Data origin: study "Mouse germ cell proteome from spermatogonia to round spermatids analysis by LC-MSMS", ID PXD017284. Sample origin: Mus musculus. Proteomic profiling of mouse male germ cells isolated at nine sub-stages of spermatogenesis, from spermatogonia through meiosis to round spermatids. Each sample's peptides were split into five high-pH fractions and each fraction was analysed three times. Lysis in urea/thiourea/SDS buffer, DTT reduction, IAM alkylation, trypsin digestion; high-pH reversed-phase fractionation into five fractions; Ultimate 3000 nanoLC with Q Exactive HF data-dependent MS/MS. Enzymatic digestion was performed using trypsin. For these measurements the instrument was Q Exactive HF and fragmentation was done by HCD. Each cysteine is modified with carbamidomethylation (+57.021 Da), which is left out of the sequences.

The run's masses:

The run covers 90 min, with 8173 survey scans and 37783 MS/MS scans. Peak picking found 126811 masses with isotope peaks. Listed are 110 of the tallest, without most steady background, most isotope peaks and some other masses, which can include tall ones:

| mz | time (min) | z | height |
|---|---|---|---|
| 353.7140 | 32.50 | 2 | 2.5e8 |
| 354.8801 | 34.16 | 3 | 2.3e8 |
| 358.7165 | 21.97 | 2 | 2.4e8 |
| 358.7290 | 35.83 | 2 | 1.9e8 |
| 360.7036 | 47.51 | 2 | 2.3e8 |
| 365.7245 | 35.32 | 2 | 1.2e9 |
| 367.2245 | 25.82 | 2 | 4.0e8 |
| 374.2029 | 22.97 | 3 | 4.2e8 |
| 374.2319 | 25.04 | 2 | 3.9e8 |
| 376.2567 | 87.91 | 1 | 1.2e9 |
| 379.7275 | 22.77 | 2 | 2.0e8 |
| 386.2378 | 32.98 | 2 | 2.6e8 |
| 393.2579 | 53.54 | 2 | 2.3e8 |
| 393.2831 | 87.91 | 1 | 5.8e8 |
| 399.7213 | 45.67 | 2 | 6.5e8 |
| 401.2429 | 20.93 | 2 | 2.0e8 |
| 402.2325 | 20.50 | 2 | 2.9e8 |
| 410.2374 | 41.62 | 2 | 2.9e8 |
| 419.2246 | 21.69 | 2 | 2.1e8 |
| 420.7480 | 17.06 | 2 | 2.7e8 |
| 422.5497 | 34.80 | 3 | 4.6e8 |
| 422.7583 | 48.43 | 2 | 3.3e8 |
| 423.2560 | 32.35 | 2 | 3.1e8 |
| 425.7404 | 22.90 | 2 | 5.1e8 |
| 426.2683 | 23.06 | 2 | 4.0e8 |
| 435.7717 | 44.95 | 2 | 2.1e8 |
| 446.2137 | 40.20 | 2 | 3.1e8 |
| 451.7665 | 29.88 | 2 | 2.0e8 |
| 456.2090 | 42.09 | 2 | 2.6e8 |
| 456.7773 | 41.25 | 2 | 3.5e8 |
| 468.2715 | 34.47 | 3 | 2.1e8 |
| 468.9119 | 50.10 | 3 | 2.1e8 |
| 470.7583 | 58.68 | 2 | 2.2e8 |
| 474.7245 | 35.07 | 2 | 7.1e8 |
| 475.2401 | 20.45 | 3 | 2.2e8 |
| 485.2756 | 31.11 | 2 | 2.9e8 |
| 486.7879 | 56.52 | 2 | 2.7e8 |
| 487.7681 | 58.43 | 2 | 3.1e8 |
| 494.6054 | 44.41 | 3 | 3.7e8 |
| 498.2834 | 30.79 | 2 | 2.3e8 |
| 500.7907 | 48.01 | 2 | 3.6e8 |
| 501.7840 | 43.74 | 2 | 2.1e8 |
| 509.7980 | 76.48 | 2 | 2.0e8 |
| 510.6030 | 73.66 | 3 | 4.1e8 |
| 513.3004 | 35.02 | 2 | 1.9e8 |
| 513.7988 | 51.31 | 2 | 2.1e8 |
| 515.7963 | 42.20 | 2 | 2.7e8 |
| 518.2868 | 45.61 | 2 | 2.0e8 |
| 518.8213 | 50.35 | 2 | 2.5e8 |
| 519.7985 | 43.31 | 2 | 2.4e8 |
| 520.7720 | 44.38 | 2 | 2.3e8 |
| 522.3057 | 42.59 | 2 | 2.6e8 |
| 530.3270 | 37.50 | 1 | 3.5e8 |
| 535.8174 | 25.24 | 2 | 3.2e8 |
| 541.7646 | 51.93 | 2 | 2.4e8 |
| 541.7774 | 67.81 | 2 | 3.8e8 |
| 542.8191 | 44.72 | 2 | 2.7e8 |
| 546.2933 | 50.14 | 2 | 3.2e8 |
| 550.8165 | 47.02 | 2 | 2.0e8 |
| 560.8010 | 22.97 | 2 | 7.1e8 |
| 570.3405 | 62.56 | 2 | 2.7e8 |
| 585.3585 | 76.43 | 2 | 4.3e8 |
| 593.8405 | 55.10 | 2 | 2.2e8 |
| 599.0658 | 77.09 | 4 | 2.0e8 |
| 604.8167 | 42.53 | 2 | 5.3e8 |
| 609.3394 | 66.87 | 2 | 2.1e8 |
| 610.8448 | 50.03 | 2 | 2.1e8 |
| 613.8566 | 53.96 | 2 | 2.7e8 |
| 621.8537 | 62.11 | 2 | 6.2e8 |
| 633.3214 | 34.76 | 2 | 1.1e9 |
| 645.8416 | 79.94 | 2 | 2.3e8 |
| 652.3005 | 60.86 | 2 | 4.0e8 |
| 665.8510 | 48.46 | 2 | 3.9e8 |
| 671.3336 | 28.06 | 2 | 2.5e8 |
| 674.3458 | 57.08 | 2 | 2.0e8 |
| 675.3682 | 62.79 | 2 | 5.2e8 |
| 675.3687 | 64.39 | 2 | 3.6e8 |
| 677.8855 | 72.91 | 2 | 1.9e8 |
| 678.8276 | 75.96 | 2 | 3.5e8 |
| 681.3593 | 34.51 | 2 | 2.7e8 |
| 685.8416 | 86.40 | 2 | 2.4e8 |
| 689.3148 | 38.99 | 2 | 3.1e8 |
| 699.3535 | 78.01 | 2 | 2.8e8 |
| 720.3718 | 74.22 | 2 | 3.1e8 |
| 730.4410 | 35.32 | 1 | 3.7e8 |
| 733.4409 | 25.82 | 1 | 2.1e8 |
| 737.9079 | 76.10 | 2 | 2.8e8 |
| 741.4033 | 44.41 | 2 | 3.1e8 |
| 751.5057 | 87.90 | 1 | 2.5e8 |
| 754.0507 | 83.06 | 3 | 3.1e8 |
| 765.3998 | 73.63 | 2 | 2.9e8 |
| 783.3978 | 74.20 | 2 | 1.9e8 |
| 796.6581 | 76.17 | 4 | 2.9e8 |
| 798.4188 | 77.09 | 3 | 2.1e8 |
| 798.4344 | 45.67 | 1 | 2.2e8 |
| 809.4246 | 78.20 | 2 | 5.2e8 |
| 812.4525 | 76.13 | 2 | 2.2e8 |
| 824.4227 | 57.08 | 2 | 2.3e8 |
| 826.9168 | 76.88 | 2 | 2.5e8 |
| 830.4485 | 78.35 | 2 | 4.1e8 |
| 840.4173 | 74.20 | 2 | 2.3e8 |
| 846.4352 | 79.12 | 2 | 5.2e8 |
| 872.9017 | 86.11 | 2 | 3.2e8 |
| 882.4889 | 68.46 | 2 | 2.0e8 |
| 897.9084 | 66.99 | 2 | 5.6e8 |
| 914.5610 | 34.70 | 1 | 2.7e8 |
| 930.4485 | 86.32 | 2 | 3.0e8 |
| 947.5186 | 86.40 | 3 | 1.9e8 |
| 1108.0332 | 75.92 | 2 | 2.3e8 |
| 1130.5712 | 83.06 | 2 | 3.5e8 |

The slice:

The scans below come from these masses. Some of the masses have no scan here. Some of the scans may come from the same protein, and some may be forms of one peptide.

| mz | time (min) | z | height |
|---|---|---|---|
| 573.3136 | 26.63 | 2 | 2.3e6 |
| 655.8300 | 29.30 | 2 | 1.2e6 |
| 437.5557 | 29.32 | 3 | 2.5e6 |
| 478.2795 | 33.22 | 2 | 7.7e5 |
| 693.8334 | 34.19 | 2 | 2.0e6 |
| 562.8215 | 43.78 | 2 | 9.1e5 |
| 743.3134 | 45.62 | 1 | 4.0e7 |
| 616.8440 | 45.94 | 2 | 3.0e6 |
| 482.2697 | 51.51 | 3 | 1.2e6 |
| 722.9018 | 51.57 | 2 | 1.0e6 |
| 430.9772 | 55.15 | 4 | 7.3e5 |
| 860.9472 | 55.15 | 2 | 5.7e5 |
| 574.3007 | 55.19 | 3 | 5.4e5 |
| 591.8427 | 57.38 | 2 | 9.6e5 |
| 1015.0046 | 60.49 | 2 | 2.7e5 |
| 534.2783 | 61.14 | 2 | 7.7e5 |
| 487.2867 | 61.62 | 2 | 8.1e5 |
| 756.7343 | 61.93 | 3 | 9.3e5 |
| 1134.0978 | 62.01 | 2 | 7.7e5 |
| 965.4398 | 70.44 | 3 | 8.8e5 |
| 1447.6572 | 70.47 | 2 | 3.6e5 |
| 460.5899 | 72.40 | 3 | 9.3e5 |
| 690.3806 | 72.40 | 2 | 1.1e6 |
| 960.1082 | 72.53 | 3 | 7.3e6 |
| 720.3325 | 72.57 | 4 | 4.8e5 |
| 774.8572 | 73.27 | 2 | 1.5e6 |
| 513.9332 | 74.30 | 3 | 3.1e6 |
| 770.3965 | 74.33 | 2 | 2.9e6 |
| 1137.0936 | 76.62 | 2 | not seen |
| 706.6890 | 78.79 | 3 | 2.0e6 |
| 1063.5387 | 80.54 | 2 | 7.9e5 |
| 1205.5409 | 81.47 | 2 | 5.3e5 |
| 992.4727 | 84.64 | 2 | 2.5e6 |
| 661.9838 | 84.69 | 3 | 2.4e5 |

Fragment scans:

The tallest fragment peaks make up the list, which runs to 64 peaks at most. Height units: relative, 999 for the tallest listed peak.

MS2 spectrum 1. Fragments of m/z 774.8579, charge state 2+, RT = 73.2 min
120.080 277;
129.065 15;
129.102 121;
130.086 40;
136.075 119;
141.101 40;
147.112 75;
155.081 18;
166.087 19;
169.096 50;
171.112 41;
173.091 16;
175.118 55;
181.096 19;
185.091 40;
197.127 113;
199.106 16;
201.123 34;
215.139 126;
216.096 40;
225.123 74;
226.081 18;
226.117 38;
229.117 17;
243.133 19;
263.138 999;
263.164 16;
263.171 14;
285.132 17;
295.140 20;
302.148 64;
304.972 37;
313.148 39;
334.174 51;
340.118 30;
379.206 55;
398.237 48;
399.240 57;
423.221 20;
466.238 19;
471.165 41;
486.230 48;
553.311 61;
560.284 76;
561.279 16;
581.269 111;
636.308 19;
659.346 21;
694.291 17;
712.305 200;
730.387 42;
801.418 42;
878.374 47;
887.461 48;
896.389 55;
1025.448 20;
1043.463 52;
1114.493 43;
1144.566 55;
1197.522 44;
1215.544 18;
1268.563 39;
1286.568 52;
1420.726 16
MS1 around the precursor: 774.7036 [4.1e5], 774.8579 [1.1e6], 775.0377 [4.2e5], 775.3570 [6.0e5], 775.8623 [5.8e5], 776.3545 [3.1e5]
Call: IQHSDMPSFATAPF (99%)
From: Tubulin--tyrosine ligase-like protein 12 (Ttll12, Q3UDE2)
Annotation: 263.138 y2, 120.080 F immonium, 712.305 b6, 581.269 b5, 225.123 b2-NH3, 896.389 b8, 379.206 b3, 1043.463 b9, 1286.568 b12, 334.174 y3, 169.096 int AP, 878.374 b8-H2O, 1197.522 b11-H2O, 1114.493 b10, 471.165 int HSDM, 141.101 int AP-CO, 185.091 int PS, 1268.563 b12-H2O, 1025.448 b9-H2O, 466.238 b4, 166.087 y1, 1215.544 b11, 155.081 int AT-H2O, 694.291 b6-H2O, 173.091 int AT

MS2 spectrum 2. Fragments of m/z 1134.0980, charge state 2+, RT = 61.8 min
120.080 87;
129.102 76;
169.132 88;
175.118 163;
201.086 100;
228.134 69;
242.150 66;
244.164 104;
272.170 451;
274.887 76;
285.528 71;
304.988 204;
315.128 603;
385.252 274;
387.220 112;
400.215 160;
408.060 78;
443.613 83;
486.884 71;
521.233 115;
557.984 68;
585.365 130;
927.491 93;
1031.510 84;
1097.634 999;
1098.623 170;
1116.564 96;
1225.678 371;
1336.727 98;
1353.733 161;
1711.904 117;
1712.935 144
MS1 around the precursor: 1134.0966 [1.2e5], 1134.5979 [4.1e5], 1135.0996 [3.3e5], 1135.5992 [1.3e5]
Call: AENIQSGTLQQPTSQVSLLPR (99%)
From: Kelch-like protein 11 (Klhl11, Q8CE33)
Annotation: 1097.634 y10, 315.128 b3, 272.170 y2, 1225.678 y11, 385.252 y3, 175.118 y1, 1353.733 y12, 400.215 int GTLQ, 585.365 y5, 1711.904 y16, 201.086 b2, 1336.727 y12-NH3, 228.134 int NI, 242.150 int IQ

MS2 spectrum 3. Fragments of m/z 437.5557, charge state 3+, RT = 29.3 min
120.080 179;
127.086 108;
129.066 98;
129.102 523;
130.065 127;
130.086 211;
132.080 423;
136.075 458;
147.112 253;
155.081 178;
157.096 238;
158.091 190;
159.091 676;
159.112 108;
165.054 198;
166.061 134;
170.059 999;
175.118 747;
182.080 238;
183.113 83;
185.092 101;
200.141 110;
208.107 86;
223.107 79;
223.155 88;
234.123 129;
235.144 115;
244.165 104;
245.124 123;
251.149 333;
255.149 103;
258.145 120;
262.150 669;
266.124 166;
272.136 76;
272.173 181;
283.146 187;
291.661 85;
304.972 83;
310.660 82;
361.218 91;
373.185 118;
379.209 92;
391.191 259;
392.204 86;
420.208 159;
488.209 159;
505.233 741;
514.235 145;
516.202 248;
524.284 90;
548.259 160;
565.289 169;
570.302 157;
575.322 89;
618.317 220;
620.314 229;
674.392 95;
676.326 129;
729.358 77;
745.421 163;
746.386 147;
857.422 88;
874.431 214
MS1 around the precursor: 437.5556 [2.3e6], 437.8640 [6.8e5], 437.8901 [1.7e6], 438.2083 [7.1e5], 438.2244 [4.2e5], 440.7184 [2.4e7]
Call: WLHQQLNESR (99%)
From: A730008H23Rik protein (Hjurp, Q497U4)
Annotation: 175.118 y1, 505.233 y4, 159.091 W immonium, 262.150 y2, 391.191 y3, 618.317 y5, 874.431 y7, 158.091 y1-NH3, 283.146 b4++, 272.173 a2, 565.289 b4, 548.259 b4-NH3, 488.209 y4-NH3, 245.124 y2-NH3, 373.185 y3-H2O, 379.209 int LHQ

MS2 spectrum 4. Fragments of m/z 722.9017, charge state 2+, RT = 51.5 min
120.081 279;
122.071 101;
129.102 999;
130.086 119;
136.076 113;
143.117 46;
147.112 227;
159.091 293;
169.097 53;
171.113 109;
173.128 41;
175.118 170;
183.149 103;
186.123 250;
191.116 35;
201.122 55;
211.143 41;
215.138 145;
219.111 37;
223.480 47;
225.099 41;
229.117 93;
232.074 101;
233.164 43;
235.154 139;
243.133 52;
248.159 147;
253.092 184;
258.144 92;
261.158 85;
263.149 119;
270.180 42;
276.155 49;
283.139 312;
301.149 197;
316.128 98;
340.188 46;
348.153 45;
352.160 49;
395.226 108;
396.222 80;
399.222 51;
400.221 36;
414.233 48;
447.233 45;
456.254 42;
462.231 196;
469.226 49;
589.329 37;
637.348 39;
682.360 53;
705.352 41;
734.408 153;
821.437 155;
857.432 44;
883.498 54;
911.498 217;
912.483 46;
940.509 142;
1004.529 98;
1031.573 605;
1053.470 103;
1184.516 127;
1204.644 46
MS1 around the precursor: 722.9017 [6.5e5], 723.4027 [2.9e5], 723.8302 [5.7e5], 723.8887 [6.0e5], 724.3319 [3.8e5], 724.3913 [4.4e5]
Call: IN[Deamidated]GKPISPELFTK (98%)
From: Folylpolyglutamate synthase, mitochondrial (Fpgs, P48760)
Annotation: 129.102 y1-H2O, 1031.573 y9, 120.081 F immonium, 147.112 y1, 301.149 int N[Deamidated]GK, 821.437 y7, 734.408 y6, 248.159 y2, 130.086 y1-NH3, 395.226 y3, 229.117 b2, 258.144 a3, 396.222 b4-H2O, 201.122 a2, 414.233 b4, 340.188 int PEL, 637.348 y5

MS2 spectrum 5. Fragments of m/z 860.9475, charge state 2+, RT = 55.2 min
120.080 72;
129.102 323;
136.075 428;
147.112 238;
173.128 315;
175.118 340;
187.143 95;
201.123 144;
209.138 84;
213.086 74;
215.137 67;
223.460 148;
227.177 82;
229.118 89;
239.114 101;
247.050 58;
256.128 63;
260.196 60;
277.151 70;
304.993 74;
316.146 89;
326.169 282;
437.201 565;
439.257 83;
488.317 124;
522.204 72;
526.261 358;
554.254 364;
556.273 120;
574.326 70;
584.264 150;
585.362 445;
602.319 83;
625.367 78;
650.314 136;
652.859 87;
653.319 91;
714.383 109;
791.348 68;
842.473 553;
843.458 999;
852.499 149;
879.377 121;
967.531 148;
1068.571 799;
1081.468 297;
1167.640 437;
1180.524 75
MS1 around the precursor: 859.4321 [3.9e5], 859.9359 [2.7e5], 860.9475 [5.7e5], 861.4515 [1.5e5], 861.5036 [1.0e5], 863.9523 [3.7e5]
Call: SLDTHVTN[Deamidated]NLHSIIR (98%)
From: Tubulin--tyrosine ligase-like protein 12 (Ttll12, Q3UDE2)
Annotation: 1068.571 y9, 1167.640 y10, 554.254 b5, 526.261 a5, 175.118 y1, 173.128 a2, 852.499 y7, 967.531 y8, 201.123 b2, 488.317 y4, 653.319 b6, 316.146 b3, 652.859 y11++, 625.367 y5

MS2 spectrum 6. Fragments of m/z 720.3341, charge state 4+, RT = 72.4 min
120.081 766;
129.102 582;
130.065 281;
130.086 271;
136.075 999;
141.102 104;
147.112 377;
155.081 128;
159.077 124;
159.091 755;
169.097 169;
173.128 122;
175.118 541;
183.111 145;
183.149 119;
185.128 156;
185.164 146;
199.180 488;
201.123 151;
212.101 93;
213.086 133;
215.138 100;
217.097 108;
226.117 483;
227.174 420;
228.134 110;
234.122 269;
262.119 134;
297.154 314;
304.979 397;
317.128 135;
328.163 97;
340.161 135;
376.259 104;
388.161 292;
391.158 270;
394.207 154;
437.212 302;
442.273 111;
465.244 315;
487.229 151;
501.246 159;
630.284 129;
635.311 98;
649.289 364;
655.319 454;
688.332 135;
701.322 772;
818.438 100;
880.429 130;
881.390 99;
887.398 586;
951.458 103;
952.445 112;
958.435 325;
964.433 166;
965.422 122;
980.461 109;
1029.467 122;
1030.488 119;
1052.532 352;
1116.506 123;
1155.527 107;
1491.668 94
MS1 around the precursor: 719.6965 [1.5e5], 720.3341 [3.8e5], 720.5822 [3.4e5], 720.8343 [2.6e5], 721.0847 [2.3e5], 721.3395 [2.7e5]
Call: MGQAVPAPAGAPPGGQPDYSAAWAEYYR (99%)
From: Far upstream element-binding protein 1 (Fubp1, Q91WJ8)
Annotation: 136.075 Y immonium, 701.322 y5, 159.091 W immonium, 887.398 y6, 175.118 y1, 226.117 int PAG, 655.319 b7, 958.435 y7, 465.244 int PAPAGA, 297.154 int APAG, 437.212 int PPGGQ, 388.161 b4, 964.433 y17++, 501.246 y3, 394.207 int PAPAG, 487.229 b5, 340.161 int PGGQ, 317.128 b3, 880.429 b10, 630.284 y4, 1116.506 y9, 1029.467 y8, 1030.488 b12-H2O, 951.458 b11, 1491.668 y12, 212.101 int PGG

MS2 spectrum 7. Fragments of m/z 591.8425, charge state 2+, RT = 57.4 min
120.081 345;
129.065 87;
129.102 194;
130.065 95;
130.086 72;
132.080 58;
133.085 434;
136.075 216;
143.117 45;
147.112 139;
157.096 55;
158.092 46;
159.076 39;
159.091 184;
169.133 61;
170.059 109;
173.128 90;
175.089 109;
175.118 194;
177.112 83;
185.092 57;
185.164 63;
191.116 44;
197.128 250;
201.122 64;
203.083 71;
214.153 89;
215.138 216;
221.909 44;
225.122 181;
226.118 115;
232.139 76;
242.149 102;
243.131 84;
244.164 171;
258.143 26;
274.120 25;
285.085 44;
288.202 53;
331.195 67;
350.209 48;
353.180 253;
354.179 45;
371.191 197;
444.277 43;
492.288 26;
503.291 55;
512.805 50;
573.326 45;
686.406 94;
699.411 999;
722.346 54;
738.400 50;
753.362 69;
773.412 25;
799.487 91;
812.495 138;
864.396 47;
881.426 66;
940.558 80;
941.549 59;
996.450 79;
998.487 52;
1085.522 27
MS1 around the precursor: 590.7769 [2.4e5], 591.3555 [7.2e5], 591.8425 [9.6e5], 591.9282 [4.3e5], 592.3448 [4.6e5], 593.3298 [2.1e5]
Call: EIQIPVTNIR (99%)
From: Glycerol kinase 5 (Gk5, Q8BX05)
Annotation: 699.411 y6, 353.180 b3-H2O, 215.138 a2, 371.191 b3, 175.118 y1, 225.122 b2-H2O, 812.495 y7, 243.131 b2, 940.558 y8, 503.291 y4, 288.202 y2, 350.209 y6++, 158.092 y1-NH3

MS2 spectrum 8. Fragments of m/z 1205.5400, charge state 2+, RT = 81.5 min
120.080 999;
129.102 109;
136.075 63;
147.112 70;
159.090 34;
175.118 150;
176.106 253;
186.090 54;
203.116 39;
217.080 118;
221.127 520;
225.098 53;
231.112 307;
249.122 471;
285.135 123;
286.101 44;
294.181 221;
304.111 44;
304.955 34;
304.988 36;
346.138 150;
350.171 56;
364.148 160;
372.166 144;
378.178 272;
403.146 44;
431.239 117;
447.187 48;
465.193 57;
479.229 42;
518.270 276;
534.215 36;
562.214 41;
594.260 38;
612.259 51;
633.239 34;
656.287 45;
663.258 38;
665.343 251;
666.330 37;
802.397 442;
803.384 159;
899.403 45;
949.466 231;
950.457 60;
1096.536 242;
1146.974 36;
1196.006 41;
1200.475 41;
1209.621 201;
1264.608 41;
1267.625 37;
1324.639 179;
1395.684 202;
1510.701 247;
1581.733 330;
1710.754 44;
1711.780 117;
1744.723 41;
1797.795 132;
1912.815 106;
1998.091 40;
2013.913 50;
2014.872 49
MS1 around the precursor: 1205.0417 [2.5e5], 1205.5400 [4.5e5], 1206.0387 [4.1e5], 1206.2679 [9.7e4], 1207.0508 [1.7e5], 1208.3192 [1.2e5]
Call: FTFTDSEADADIFFHFSHFK selected as M+1 (99%)
From: Tubulin--tyrosine ligase-like protein 12 (Ttll12, Q3UDE2)
Annotation: 120.080 F immonium, 221.127 a2, 249.122 b2, 802.397 y6, 1581.733 y13, 231.112 b2-H2O, 518.270 y4, 378.178 b3-H2O, 665.343 y5, 1510.701 y12, 1096.536 y8, 949.466 y7, 294.181 y2, 1395.684 y11, 1209.621 y9, 1324.639 y10, 364.148 int FTD, 346.138 int FTD-H2O, 372.166 int HFS, 1797.795 y15, 285.135 int FH, 217.080 int TD, 431.239 y3, 129.102 y1-H2O, 1912.815 y16, 147.112 y1, 465.193 int TFTD, 350.171 int TFT, 225.098 int SH, 612.259 b5, 2013.913 y17, 899.403 y15++, 403.146 int DSEA, 286.101 int TDS-H2O, 304.111 int TDS, 479.229 b4-H2O, 1200.475 b11, 1744.723 b15, 594.260 b5-H2O

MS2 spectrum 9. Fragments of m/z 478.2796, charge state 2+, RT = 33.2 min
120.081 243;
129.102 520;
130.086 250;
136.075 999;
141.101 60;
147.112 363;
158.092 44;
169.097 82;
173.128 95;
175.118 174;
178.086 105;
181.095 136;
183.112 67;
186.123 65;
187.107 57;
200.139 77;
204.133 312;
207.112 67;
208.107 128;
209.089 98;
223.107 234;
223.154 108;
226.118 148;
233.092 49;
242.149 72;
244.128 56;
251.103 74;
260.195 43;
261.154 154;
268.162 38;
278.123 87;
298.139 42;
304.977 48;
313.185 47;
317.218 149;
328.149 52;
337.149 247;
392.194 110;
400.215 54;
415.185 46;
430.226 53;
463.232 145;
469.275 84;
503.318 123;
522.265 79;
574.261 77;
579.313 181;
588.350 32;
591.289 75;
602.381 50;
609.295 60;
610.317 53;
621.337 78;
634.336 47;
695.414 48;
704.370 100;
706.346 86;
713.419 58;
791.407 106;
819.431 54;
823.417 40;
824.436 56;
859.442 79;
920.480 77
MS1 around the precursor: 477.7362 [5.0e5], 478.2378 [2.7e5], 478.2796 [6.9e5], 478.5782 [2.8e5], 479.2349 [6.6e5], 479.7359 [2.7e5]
Call: QPQVSVLGK (99%)
From: Transcription termination factor 1 (Ttf1, Q62187)
Annotation: 129.102 y1-H2O, 147.112 y1, 204.133 y2, 130.086 y1-NH3, 337.149 b3-NH3, 317.218 y3, 226.118 b2, 208.107 b2-H2O, 503.318 y5, 209.089 b2-NH3, 469.275 p-H2O++, 522.265 b5-H2O, 621.337 b6-H2O, 186.123 y2-H2O, 713.419 y7-NH3, 187.107 y2-NH3, 602.381 y6
Another precursor seems to contribute: YSLQAMNK (2+), giving 251.103 b2, 261.154 y2, 392.194 y3, 463.232 y4, 591.289 y5, 704.370 y6, 791.407 y7

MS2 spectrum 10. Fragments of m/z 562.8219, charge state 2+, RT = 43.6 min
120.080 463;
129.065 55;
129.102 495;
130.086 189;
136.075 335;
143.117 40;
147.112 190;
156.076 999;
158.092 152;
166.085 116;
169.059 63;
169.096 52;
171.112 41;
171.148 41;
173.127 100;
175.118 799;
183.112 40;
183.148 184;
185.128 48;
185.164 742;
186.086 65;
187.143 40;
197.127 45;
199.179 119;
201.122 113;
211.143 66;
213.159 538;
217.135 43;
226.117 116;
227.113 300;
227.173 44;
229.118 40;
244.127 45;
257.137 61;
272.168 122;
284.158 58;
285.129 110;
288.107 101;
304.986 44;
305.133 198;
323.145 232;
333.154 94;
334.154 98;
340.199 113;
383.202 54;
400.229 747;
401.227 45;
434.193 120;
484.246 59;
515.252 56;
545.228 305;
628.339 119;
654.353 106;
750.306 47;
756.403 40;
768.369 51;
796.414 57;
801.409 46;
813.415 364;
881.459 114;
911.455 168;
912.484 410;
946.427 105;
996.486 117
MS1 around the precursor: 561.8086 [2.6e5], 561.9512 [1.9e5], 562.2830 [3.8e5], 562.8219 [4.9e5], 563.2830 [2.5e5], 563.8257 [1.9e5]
Call: LVVGQLDPQR (99%)
From: Glutaminyl-peptide cyclotransferase-like protein (Qpctl, Q8BH73)
Annotation: 175.118 y1, 400.229 y3, 185.164 a2, 213.159 b2, 912.484 y8, 813.415 y7, 158.092 y1-NH3, 628.339 y5, 515.252 y4, 383.202 y3-NH3, 756.403 y6

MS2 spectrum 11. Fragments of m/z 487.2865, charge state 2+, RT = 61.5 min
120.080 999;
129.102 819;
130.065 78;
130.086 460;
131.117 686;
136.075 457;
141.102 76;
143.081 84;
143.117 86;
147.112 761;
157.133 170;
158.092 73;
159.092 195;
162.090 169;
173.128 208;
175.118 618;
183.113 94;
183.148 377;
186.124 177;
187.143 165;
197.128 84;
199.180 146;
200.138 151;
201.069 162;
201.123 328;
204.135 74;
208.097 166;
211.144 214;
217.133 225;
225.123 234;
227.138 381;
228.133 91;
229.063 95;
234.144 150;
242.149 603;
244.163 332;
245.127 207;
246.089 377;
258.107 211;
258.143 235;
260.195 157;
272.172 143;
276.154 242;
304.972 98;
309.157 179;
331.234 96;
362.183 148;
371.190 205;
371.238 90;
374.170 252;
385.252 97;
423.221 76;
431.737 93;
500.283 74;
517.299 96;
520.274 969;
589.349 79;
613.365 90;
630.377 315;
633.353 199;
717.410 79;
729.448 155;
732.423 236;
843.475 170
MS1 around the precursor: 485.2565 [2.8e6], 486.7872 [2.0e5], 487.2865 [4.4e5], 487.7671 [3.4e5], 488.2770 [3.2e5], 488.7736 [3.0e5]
Call: LQVLPFEK (99%)
From: Mdm2-binding protein (Mtbp, Q8BJS8)
Annotation: 120.080 F immonium, 520.274 y4, 129.102 y1-H2O, 147.112 y1, 242.149 b2, 130.086 y1-NH3, 374.170 int PFE, 276.154 y2, 732.423 y6, 258.143 y2-H2O, 225.123 b2-NH3, 633.353 y5, 423.221 y3
Another precursor seems to contribute: MNVLADALK (2+), giving 246.089 b2, 260.195 y2, 331.234 y3, 517.299 y5, 630.377 y6, 729.448 y7

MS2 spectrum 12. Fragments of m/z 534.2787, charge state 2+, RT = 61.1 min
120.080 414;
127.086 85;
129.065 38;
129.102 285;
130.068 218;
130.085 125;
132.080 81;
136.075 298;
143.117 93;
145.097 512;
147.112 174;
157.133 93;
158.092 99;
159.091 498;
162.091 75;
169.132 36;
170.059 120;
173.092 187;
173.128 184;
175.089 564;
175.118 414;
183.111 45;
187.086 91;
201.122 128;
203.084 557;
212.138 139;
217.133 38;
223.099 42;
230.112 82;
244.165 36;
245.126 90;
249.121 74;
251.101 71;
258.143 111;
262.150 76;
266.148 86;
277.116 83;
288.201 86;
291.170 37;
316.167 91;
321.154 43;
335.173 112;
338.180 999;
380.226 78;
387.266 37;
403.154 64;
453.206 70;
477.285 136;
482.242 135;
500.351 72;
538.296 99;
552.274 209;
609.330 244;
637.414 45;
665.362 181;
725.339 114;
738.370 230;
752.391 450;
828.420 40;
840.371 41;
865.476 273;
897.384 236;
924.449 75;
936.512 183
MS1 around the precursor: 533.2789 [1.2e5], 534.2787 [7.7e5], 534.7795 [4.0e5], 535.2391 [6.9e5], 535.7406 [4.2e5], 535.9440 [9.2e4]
Call: MALSIVDYR (99%)
From: Endonuclease/exonuclease/phosphatase family domain-containing protein 1 (Eepd1, Q3TGW2)
Annotation: 338.180 y2, 175.089 a2, 203.084 b2, 752.391 y6, 175.118 y1, 136.075 Y immonium, 865.476 y7, 552.274 y4, 173.128 int LS-CO, 936.512 y8, 665.362 y5, 201.122 int LS, 158.092 y1-NH3, 316.167 b3, 453.206 y3, 183.111 int LS-H2O, 321.154 y2-NH3
Another precursor seems to contribute: AAWEAYLSR (2+), giving 262.150 y2, 538.296 y4, 609.330 y5, 738.370 y6, 924.449 y7

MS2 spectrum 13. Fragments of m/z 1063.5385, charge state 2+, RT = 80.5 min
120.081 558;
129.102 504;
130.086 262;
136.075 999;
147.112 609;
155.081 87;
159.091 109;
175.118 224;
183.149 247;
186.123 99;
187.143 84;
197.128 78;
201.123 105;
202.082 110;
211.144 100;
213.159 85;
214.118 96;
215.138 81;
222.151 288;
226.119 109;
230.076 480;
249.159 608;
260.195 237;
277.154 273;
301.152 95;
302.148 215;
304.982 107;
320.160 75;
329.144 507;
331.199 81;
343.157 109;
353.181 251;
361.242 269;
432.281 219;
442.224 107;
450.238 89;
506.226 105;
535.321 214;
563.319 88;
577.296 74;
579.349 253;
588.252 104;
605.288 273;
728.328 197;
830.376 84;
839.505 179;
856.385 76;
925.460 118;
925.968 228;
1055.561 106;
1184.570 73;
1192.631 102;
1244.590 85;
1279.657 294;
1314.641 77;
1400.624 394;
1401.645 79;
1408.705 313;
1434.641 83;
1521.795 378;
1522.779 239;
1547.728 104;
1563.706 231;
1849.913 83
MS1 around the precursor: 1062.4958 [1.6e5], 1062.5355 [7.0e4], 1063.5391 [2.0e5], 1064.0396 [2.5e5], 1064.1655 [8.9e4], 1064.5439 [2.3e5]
Call: YLN[Deamidated]NVIESHTDFIFATIK (75%); alternatively YLNN[Deamidated]VIESHTDFIFATIK (20%)
From: Isoleucine--tRNA ligase, cytoplasmic (Iars1, Q8BU30)
Annotation under the best match: 136.075 Y immonium, 147.112 y1, 249.159 a2, 120.081 F immonium, 329.144 int N[Deamidated]NV, 129.102 y1-H2O, 230.076 int N[Deamidated]N, 1521.795 y13, 1408.705 y12, 1279.657 y11, 277.154 b2, 605.288 b5, 361.242 y3, 130.086 y1-NH3, 579.349 y5, 260.195 y2, 925.968 y16++ M+1, 432.281 y4, 302.148 int FAT-H2O, 839.505 y7, 925.460 y16++, 202.082 int N[Deamidated]N-CO, 343.157 int LN[Deamidated]N, 442.224 int LN[Deamidated]NV, 1055.561 y9, 506.226 b4, 588.252 b5-NH3, 1547.728 b13, 1192.631 y10, 186.123 int NV-CO, 214.118 int NV, 213.159 int VI, 830.376 b7-NH3, 187.143 int TI-CO, 1434.641 b12, 1849.913 y16, 215.138 int TI, 197.128 int TI-H2O, 320.160 int FAT, 577.296 a5

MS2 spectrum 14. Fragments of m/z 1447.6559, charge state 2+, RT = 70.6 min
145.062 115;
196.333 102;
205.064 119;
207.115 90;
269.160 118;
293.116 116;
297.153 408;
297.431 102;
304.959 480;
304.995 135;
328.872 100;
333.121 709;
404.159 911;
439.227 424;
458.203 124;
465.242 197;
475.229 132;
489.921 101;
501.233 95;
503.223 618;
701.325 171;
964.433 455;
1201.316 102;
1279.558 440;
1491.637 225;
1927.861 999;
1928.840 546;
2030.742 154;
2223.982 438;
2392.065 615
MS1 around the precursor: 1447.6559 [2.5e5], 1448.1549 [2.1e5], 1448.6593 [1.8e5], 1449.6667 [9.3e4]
Compared with scan 6, the neutral mass is about 15.99 Da heavier. Recurring here: that scan's y5, y12 and y17++. Shifted by that mass: that scan's b3 to 333.121, b4 to 404.159, b5 to 503.223.
Call: M[Oxidation]GQAVPAPAGAPPGGQPDYSAAWAEYYR (90%)
From: Far upstream element-binding protein 1 (Fubp1, Q91WJ8)
Annotation: 1927.861 y17, 404.159 b4, 333.121 b3, 503.223 b5, 2392.065 y23, 964.433 y17++, 1279.558 y10, 2223.982 y21, 439.227 b5-CH4SO, 297.153 int APAG, 1491.637 y12, 465.242 int PAPAGA, 701.325 y5, 475.229 a5, 458.203 int AWAE, 205.064 b2

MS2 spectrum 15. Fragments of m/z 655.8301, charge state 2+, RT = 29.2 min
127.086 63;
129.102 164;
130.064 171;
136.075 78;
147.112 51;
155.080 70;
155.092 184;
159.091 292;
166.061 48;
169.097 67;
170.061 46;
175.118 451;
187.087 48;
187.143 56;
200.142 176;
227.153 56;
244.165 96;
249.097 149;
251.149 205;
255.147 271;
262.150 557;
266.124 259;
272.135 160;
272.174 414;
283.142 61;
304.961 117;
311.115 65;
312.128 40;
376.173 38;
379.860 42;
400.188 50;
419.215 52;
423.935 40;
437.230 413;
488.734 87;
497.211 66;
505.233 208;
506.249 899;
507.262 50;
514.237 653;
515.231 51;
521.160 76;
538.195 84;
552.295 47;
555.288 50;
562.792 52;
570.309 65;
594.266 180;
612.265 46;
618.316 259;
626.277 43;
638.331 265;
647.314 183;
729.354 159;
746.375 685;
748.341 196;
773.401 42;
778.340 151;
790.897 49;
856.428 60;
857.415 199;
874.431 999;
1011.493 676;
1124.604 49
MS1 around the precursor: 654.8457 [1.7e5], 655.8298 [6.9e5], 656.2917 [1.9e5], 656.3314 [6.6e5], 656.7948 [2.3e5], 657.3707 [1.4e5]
The same neutral mass as scan 3, at another charge and at about the same time. The peaks in common include scan 3's y1, y2, y4, y5 and y7.
Call: WLHQQLNESR (99%)
From: A730008H23Rik protein (Hjurp, Q497U4)
Annotation: 874.431 y7, 506.249 y8++, 746.375 y6, 1011.493 y8, 262.150 y2, 175.118 y1, 272.174 a2, 437.230 b3, 159.091 W immonium, 266.124 int HQ, 618.316 y5, 505.233 y4, 251.149 int LH, 857.415 y7-NH3, 647.314 p-NH3++, 729.354 y6-NH3, 856.428 y7-H2O, 419.215 b3-H2O, 562.792 y9++, 507.262 int LHQQ

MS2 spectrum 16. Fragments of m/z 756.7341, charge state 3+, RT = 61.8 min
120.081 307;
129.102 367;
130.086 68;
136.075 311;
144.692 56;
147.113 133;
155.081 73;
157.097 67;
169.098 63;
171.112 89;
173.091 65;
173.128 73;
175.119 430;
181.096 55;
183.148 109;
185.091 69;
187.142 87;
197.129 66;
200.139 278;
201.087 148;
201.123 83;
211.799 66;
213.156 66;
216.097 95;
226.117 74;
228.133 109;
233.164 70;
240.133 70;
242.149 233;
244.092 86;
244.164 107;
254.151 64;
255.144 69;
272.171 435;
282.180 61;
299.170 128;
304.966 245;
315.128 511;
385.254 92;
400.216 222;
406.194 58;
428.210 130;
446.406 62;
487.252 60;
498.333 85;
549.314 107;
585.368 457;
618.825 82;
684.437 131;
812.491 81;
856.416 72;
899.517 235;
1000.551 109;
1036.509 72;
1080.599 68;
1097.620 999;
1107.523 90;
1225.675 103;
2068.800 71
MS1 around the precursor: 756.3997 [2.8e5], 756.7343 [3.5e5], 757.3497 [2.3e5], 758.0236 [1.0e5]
Call: AENIQSGTLQQPTSQVSLLPR selected as M+1 (99%)
From: Kelch-like protein 11 (Klhl11, Q8CE33)
Annotation: 1097.620 y10, 315.128 b3, 585.368 y5, 272.171 y2, 175.119 y1, 200.139 int NI-CO, 899.517 y8, 242.149 int IQ, 400.216 a4, 201.087 b2, 684.437 y6, 428.210 b4, 228.133 int NI, 1000.551 y9, 549.314 y10++, 1225.675 y11, 216.097 int QS, 385.254 y3, 244.092 int EN, 498.333 y4, 201.123 int SL, 812.491 y7, 226.117 int QP, 173.128 int SL-CO, 255.144 y2-NH3, 1080.599 y10-NH3, 173.091 a2

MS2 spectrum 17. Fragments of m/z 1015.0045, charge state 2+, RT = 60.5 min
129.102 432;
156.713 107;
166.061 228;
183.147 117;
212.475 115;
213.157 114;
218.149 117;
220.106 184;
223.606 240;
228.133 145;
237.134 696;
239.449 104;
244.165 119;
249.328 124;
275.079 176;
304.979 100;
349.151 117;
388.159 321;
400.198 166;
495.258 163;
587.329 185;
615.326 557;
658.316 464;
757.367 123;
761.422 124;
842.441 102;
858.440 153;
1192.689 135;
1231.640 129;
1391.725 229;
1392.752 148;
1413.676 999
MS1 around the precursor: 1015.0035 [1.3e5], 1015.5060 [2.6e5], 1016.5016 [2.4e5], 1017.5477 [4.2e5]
Call: KCNLVPTDEITVYYNAK selected as M+1 (90%)
From: Isoleucine--tRNA ligase, cytoplasmic (Iars1, Q8BU30)
Annotation: 1413.676 y12, 615.326 b5, 658.316 y5, 129.102 y1-H2O, 587.329 a5, 495.258 y4, 858.440 y7, 218.149 y2, 349.151 int YNA

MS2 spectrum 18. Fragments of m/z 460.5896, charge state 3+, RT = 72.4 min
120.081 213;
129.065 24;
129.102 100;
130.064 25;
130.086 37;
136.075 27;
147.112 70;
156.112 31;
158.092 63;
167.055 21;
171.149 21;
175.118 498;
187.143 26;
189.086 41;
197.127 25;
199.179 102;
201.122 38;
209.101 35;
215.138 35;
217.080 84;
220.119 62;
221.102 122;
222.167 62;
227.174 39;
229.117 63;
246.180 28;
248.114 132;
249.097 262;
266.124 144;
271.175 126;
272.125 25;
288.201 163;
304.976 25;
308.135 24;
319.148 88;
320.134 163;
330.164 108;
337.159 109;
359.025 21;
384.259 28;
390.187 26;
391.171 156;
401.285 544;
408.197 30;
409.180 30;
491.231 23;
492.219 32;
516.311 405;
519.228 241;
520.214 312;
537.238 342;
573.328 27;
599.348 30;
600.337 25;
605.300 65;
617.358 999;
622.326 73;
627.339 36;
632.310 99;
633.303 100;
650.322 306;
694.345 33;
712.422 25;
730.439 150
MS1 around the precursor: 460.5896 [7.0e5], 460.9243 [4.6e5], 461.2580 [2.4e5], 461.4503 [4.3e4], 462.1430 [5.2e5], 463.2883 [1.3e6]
Call: QHAAEIITDLLR (99%)
From: Far upstream element-binding protein 1 (Fubp1, Q91WJ8)
Annotation: 617.358 y5, 401.285 y3, 175.118 y1, 516.311 y4, 537.238 b5, 520.214 b5-NH3, 650.322 b6, 249.097 b2-NH3, 519.228 b5-H2O, 288.201 y2, 320.134 b3-NH3, 391.171 b4-NH3, 730.439 y6, 266.124 b2, 248.114 b2-H2O, 271.175 y2-NH3, 337.159 b3, 330.164 int ITD, 199.179 int II-CO, 632.310 b6-H2O, 319.148 b3-H2O, 217.080 int TD, 622.326 a6, 158.092 y1-NH3, 229.117 int DL, 189.086 int TD-CO, 227.174 int II, 201.122 int DL-CO, 209.101 int HA, 215.138 int IT, 408.197 b4, 599.348 y5-H2O, 409.180 int HAAE, 384.259 y3-NH3, 390.187 b4-H2O, 187.143 int IT-CO, 197.127 int IT-H2O, 600.337 y5-NH3, 272.125 int AAE

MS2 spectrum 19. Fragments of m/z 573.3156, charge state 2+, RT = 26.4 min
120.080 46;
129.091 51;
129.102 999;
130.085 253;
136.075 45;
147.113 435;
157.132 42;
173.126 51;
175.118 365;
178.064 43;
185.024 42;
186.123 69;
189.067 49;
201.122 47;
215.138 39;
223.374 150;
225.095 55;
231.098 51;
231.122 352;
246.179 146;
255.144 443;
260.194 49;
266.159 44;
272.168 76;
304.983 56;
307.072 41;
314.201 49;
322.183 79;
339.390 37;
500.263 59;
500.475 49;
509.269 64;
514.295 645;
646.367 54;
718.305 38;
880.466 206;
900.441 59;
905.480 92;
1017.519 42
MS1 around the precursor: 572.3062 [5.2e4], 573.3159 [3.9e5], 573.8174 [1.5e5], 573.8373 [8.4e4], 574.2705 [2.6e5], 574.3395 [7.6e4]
Call: KHSFGLTEVK (99%)
From: Kelch-like protein 11 (Klhl11, Q8CE33)
Annotation: 129.102 y1-H2O, 147.113 y1, 130.085 y1-NH3, 880.466 y8, 246.179 y2, 509.269 y9++, 500.263 b4, 900.441 b8, 646.367 y6, 120.080 F immonium, 266.159 b2, 1017.519 y9

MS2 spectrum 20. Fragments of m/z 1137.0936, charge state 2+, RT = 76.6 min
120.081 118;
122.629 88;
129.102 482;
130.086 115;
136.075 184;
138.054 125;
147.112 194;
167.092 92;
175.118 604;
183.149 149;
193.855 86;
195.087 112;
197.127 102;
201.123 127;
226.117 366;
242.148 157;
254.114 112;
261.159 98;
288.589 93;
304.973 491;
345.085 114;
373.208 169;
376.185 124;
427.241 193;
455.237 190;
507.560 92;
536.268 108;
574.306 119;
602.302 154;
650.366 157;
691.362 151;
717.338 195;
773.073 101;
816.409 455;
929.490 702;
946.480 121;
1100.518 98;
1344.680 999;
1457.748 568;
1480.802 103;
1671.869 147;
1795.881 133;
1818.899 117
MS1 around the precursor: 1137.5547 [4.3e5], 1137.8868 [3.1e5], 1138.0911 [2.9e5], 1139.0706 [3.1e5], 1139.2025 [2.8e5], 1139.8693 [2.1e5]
Call: FLGHFDVLPTEAALAQTDTVK (90%)
From: Mdm2-binding protein (Mtbp, Q8BJS8)
Annotation: 1344.680 y13, 929.490 b8, 129.102 y1-H2O, 816.409 b7, 717.338 b6, 147.112 y1, 427.241 a4, 455.237 b4, 602.302 b5, 691.362 y6, 1671.869 y16, 120.081 F immonium, 130.086 y1-NH3, 261.159 b2

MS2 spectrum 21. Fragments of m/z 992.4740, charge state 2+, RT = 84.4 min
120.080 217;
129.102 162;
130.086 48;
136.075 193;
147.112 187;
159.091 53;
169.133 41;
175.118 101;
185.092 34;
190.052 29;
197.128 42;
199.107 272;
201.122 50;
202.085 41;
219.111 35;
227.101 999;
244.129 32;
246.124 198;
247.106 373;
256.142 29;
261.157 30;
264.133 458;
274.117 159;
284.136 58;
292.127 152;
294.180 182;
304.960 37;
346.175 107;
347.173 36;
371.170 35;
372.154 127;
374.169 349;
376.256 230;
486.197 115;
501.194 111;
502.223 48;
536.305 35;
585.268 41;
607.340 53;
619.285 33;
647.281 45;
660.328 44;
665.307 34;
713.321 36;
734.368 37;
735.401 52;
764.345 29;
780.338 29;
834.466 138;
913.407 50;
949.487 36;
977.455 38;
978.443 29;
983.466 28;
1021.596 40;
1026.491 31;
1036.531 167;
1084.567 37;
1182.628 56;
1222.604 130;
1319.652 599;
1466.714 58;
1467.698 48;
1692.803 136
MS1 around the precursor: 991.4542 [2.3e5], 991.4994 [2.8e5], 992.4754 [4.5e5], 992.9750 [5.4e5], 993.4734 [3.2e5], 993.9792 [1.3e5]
Call: QYPEFPWSDVQAEIFK (99%)
From: Tubulin--tyrosine ligase-like protein 12 (Ttll12, Q3UDE2)
Annotation: 227.101 int PE, 1319.652 y11, 264.133 a2, 374.169 int PEF, 199.107 int PE-CO, 120.080 F immonium, 136.075 Y immonium, 147.112 y1, 294.180 y2, 1036.531 y9, 129.102 y1-H2O, 274.117 b2-H2O, 292.127 b2, 834.466 y7, 1692.803 y14, 1222.604 y10, 372.154 b3-NH3, 486.197 int PWSD, 501.194 b4-NH3, 284.136 int PW, 1466.714 y12, 159.091 W immonium, 607.340 y5, 735.401 y6, 130.086 y1-NH3, 647.281 b5-H2O, 660.328 y11++, 713.321 int PWSDVQ, 949.487 y8, 371.170 b3-H2O, 536.305 y4, 261.157 int IF, 256.142 int PW-CO, 983.466 p-H2O++

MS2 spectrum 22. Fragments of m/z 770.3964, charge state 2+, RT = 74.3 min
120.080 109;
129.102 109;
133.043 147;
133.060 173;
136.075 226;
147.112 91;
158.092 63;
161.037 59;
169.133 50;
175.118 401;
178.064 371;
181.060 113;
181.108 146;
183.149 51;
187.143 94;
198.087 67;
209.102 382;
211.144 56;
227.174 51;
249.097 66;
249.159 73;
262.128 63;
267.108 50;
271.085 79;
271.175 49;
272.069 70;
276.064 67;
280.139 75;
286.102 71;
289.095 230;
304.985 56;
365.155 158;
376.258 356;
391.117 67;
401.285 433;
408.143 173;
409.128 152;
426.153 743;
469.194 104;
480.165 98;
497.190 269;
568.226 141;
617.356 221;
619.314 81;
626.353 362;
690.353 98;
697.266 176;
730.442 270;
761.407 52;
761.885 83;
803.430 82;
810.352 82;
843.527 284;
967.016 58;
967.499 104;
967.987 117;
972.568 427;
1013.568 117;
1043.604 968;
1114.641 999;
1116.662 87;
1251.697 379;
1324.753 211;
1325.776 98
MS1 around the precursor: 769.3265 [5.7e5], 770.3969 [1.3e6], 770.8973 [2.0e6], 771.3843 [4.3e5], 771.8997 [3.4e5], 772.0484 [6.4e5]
Compared with scan 18, this peptide measures about 160.03 Da heavier. The peaks in common include that scan's y1, y3, y5 and y6. Shifted by that mass: that scan's b2 to 426.153 (b3 here), b3 to 497.190 (b4 here), b4 to 568.226 (b5 here), b5 to 697.266 (b6 here), b6 to 810.352 (b7 here).
Call: CQHAAEIITDLLR (99%)
From: Far upstream element-binding protein 1 (Fubp1, Q91WJ8)
Annotation: 1114.641 y10, 1043.604 y9, 426.153 b3, 401.285 y3, 972.568 y8, 175.118 y1, 209.102 int HA, 1251.697 y11, 626.353 y11++, 843.527 y7, 730.442 y6, 497.190 b4, 289.095 b2, 617.356 y5, 697.266 b6, 408.143 b3-H2O, 409.128 b3-NH3, 133.043 a1, 181.108 int HA-CO, 568.226 b5, 469.194 a4, 480.165 b4-NH3, 761.885 p-NH3++, 810.352 b7, 271.085 b2-H2O, 280.139 int HAA, 272.069 b2-NH3, 158.092 y1-NH3, 227.174 int II, 271.175 y2-NH3

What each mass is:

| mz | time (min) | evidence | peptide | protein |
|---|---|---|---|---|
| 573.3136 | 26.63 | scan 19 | KHSFGLTEVK | Klhl11 |
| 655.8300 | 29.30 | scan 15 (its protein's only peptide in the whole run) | WLHQQLNESR | Hjurp (rests on one peptide) |
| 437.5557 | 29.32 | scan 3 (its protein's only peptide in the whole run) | WLHQQLNESR | Hjurp (rests on one peptide) |
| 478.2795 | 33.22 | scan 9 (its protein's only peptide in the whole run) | QPQVSVLGK | Ttf1 (rests on one peptide) |
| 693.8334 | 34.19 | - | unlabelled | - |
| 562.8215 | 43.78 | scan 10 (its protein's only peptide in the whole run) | LVVGQLDPQR | Qpctl (rests on one peptide) |
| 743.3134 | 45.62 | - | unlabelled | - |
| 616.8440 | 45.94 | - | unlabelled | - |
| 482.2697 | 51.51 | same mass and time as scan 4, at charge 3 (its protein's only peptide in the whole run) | IN[Deamidated]GKPISPELFTK | Fpgs (rests on one peptide) |
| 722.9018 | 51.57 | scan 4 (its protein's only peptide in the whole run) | IN[Deamidated]GKPISPELFTK | Fpgs (rests on one peptide) |
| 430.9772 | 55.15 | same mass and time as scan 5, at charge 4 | SLDTHVTN[Deamidated]NLHSIIR | Ttll12 |
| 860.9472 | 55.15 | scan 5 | SLDTHVTN[Deamidated]NLHSIIR | Ttll12 |
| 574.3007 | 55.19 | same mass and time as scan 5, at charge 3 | SLDTHVTN[Deamidated]NLHSIIR | Ttll12 |
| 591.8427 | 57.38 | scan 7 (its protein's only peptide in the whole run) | EIQIPVTNIR | Gk5 (rests on one peptide) |
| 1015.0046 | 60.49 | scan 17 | KCNLVPTDEITVYYNAK selected as M+1 | Iars1 |
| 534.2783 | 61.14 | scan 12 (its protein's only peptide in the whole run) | MALSIVDYR | Eepd1 (rests on one peptide) |
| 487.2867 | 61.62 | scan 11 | LQVLPFEK | Mtbp |
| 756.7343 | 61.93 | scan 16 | AENIQSGTLQQPTSQVSLLPR selected as M+1 | Klhl11 |
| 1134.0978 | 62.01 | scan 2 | AENIQSGTLQQPTSQVSLLPR | Klhl11 |
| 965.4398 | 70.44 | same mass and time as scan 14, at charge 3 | M[Oxidation]GQAVPAPAGAPPGGQPDYSAAWAEYYR | Fubp1 |
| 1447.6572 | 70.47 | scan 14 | M[Oxidation]GQAVPAPAGAPPGGQPDYSAAWAEYYR | Fubp1 |
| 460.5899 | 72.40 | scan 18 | QHAAEIITDLLR | Fubp1 |
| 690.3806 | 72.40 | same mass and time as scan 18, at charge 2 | QHAAEIITDLLR | Fubp1 |
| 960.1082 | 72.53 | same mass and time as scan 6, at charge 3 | MGQAVPAPAGAPPGGQPDYSAAWAEYYR | Fubp1 |
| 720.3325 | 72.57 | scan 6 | MGQAVPAPAGAPPGGQPDYSAAWAEYYR | Fubp1 |
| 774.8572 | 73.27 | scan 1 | IQHSDMPSFATAPF | Ttll12 |
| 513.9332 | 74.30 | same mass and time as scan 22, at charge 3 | CQHAAEIITDLLR | Fubp1 |
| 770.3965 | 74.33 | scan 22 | CQHAAEIITDLLR | Fubp1 |
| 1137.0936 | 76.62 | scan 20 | FLGHFDVLPTEAALAQTDTVK | Mtbp |
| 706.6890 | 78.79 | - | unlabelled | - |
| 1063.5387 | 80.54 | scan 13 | YLN[Deamidated]NVIESHTDFIFATIK (site uncertain) | Iars1 |
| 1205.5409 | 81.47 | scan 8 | FTFTDSEADADIFFHFSHFK selected as M+1 | Ttll12 |
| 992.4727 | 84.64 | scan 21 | QYPEFPWSDVQAEIFK | Ttll12 |
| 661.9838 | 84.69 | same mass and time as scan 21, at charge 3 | QYPEFPWSDVQAEIFK | Ttll12 |

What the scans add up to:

- Scans 1, 5, 8 and 21: 4 peptides of Tubulin--tyrosine ligase-like protein 12 (Ttll12, Q3UDE2). These scans cover residues 196-209, 318-337, 421-435 and 533-548 of its 639 residues.
- Scans 2, 16 and 19: 2 peptides of Kelch-like protein 11 (Klhl11, Q8CE33). These scans cover residues 334-354 and 444-453 of its 709 residues.
- Scans 6, 14, 18 and 22: 3 peptides of Far upstream element-binding protein 1 (Fubp1, Q91WJ8). These scans cover residues 328-340 and 589-616 of its 651 residues.
- Scans 11 and 20: 2 peptides of Mdm2-binding protein (Mtbp, Q8BJS8). These scans cover residues 504-524 and 637-644 of its 894 residues.
- Scans 13 and 17: 2 peptides of Isoleucine--tRNA ligase, cytoplasmic (Iars1, Q8BU30). These scans cover residues 1000-1016 and 1021-1038 of its 1262 residues.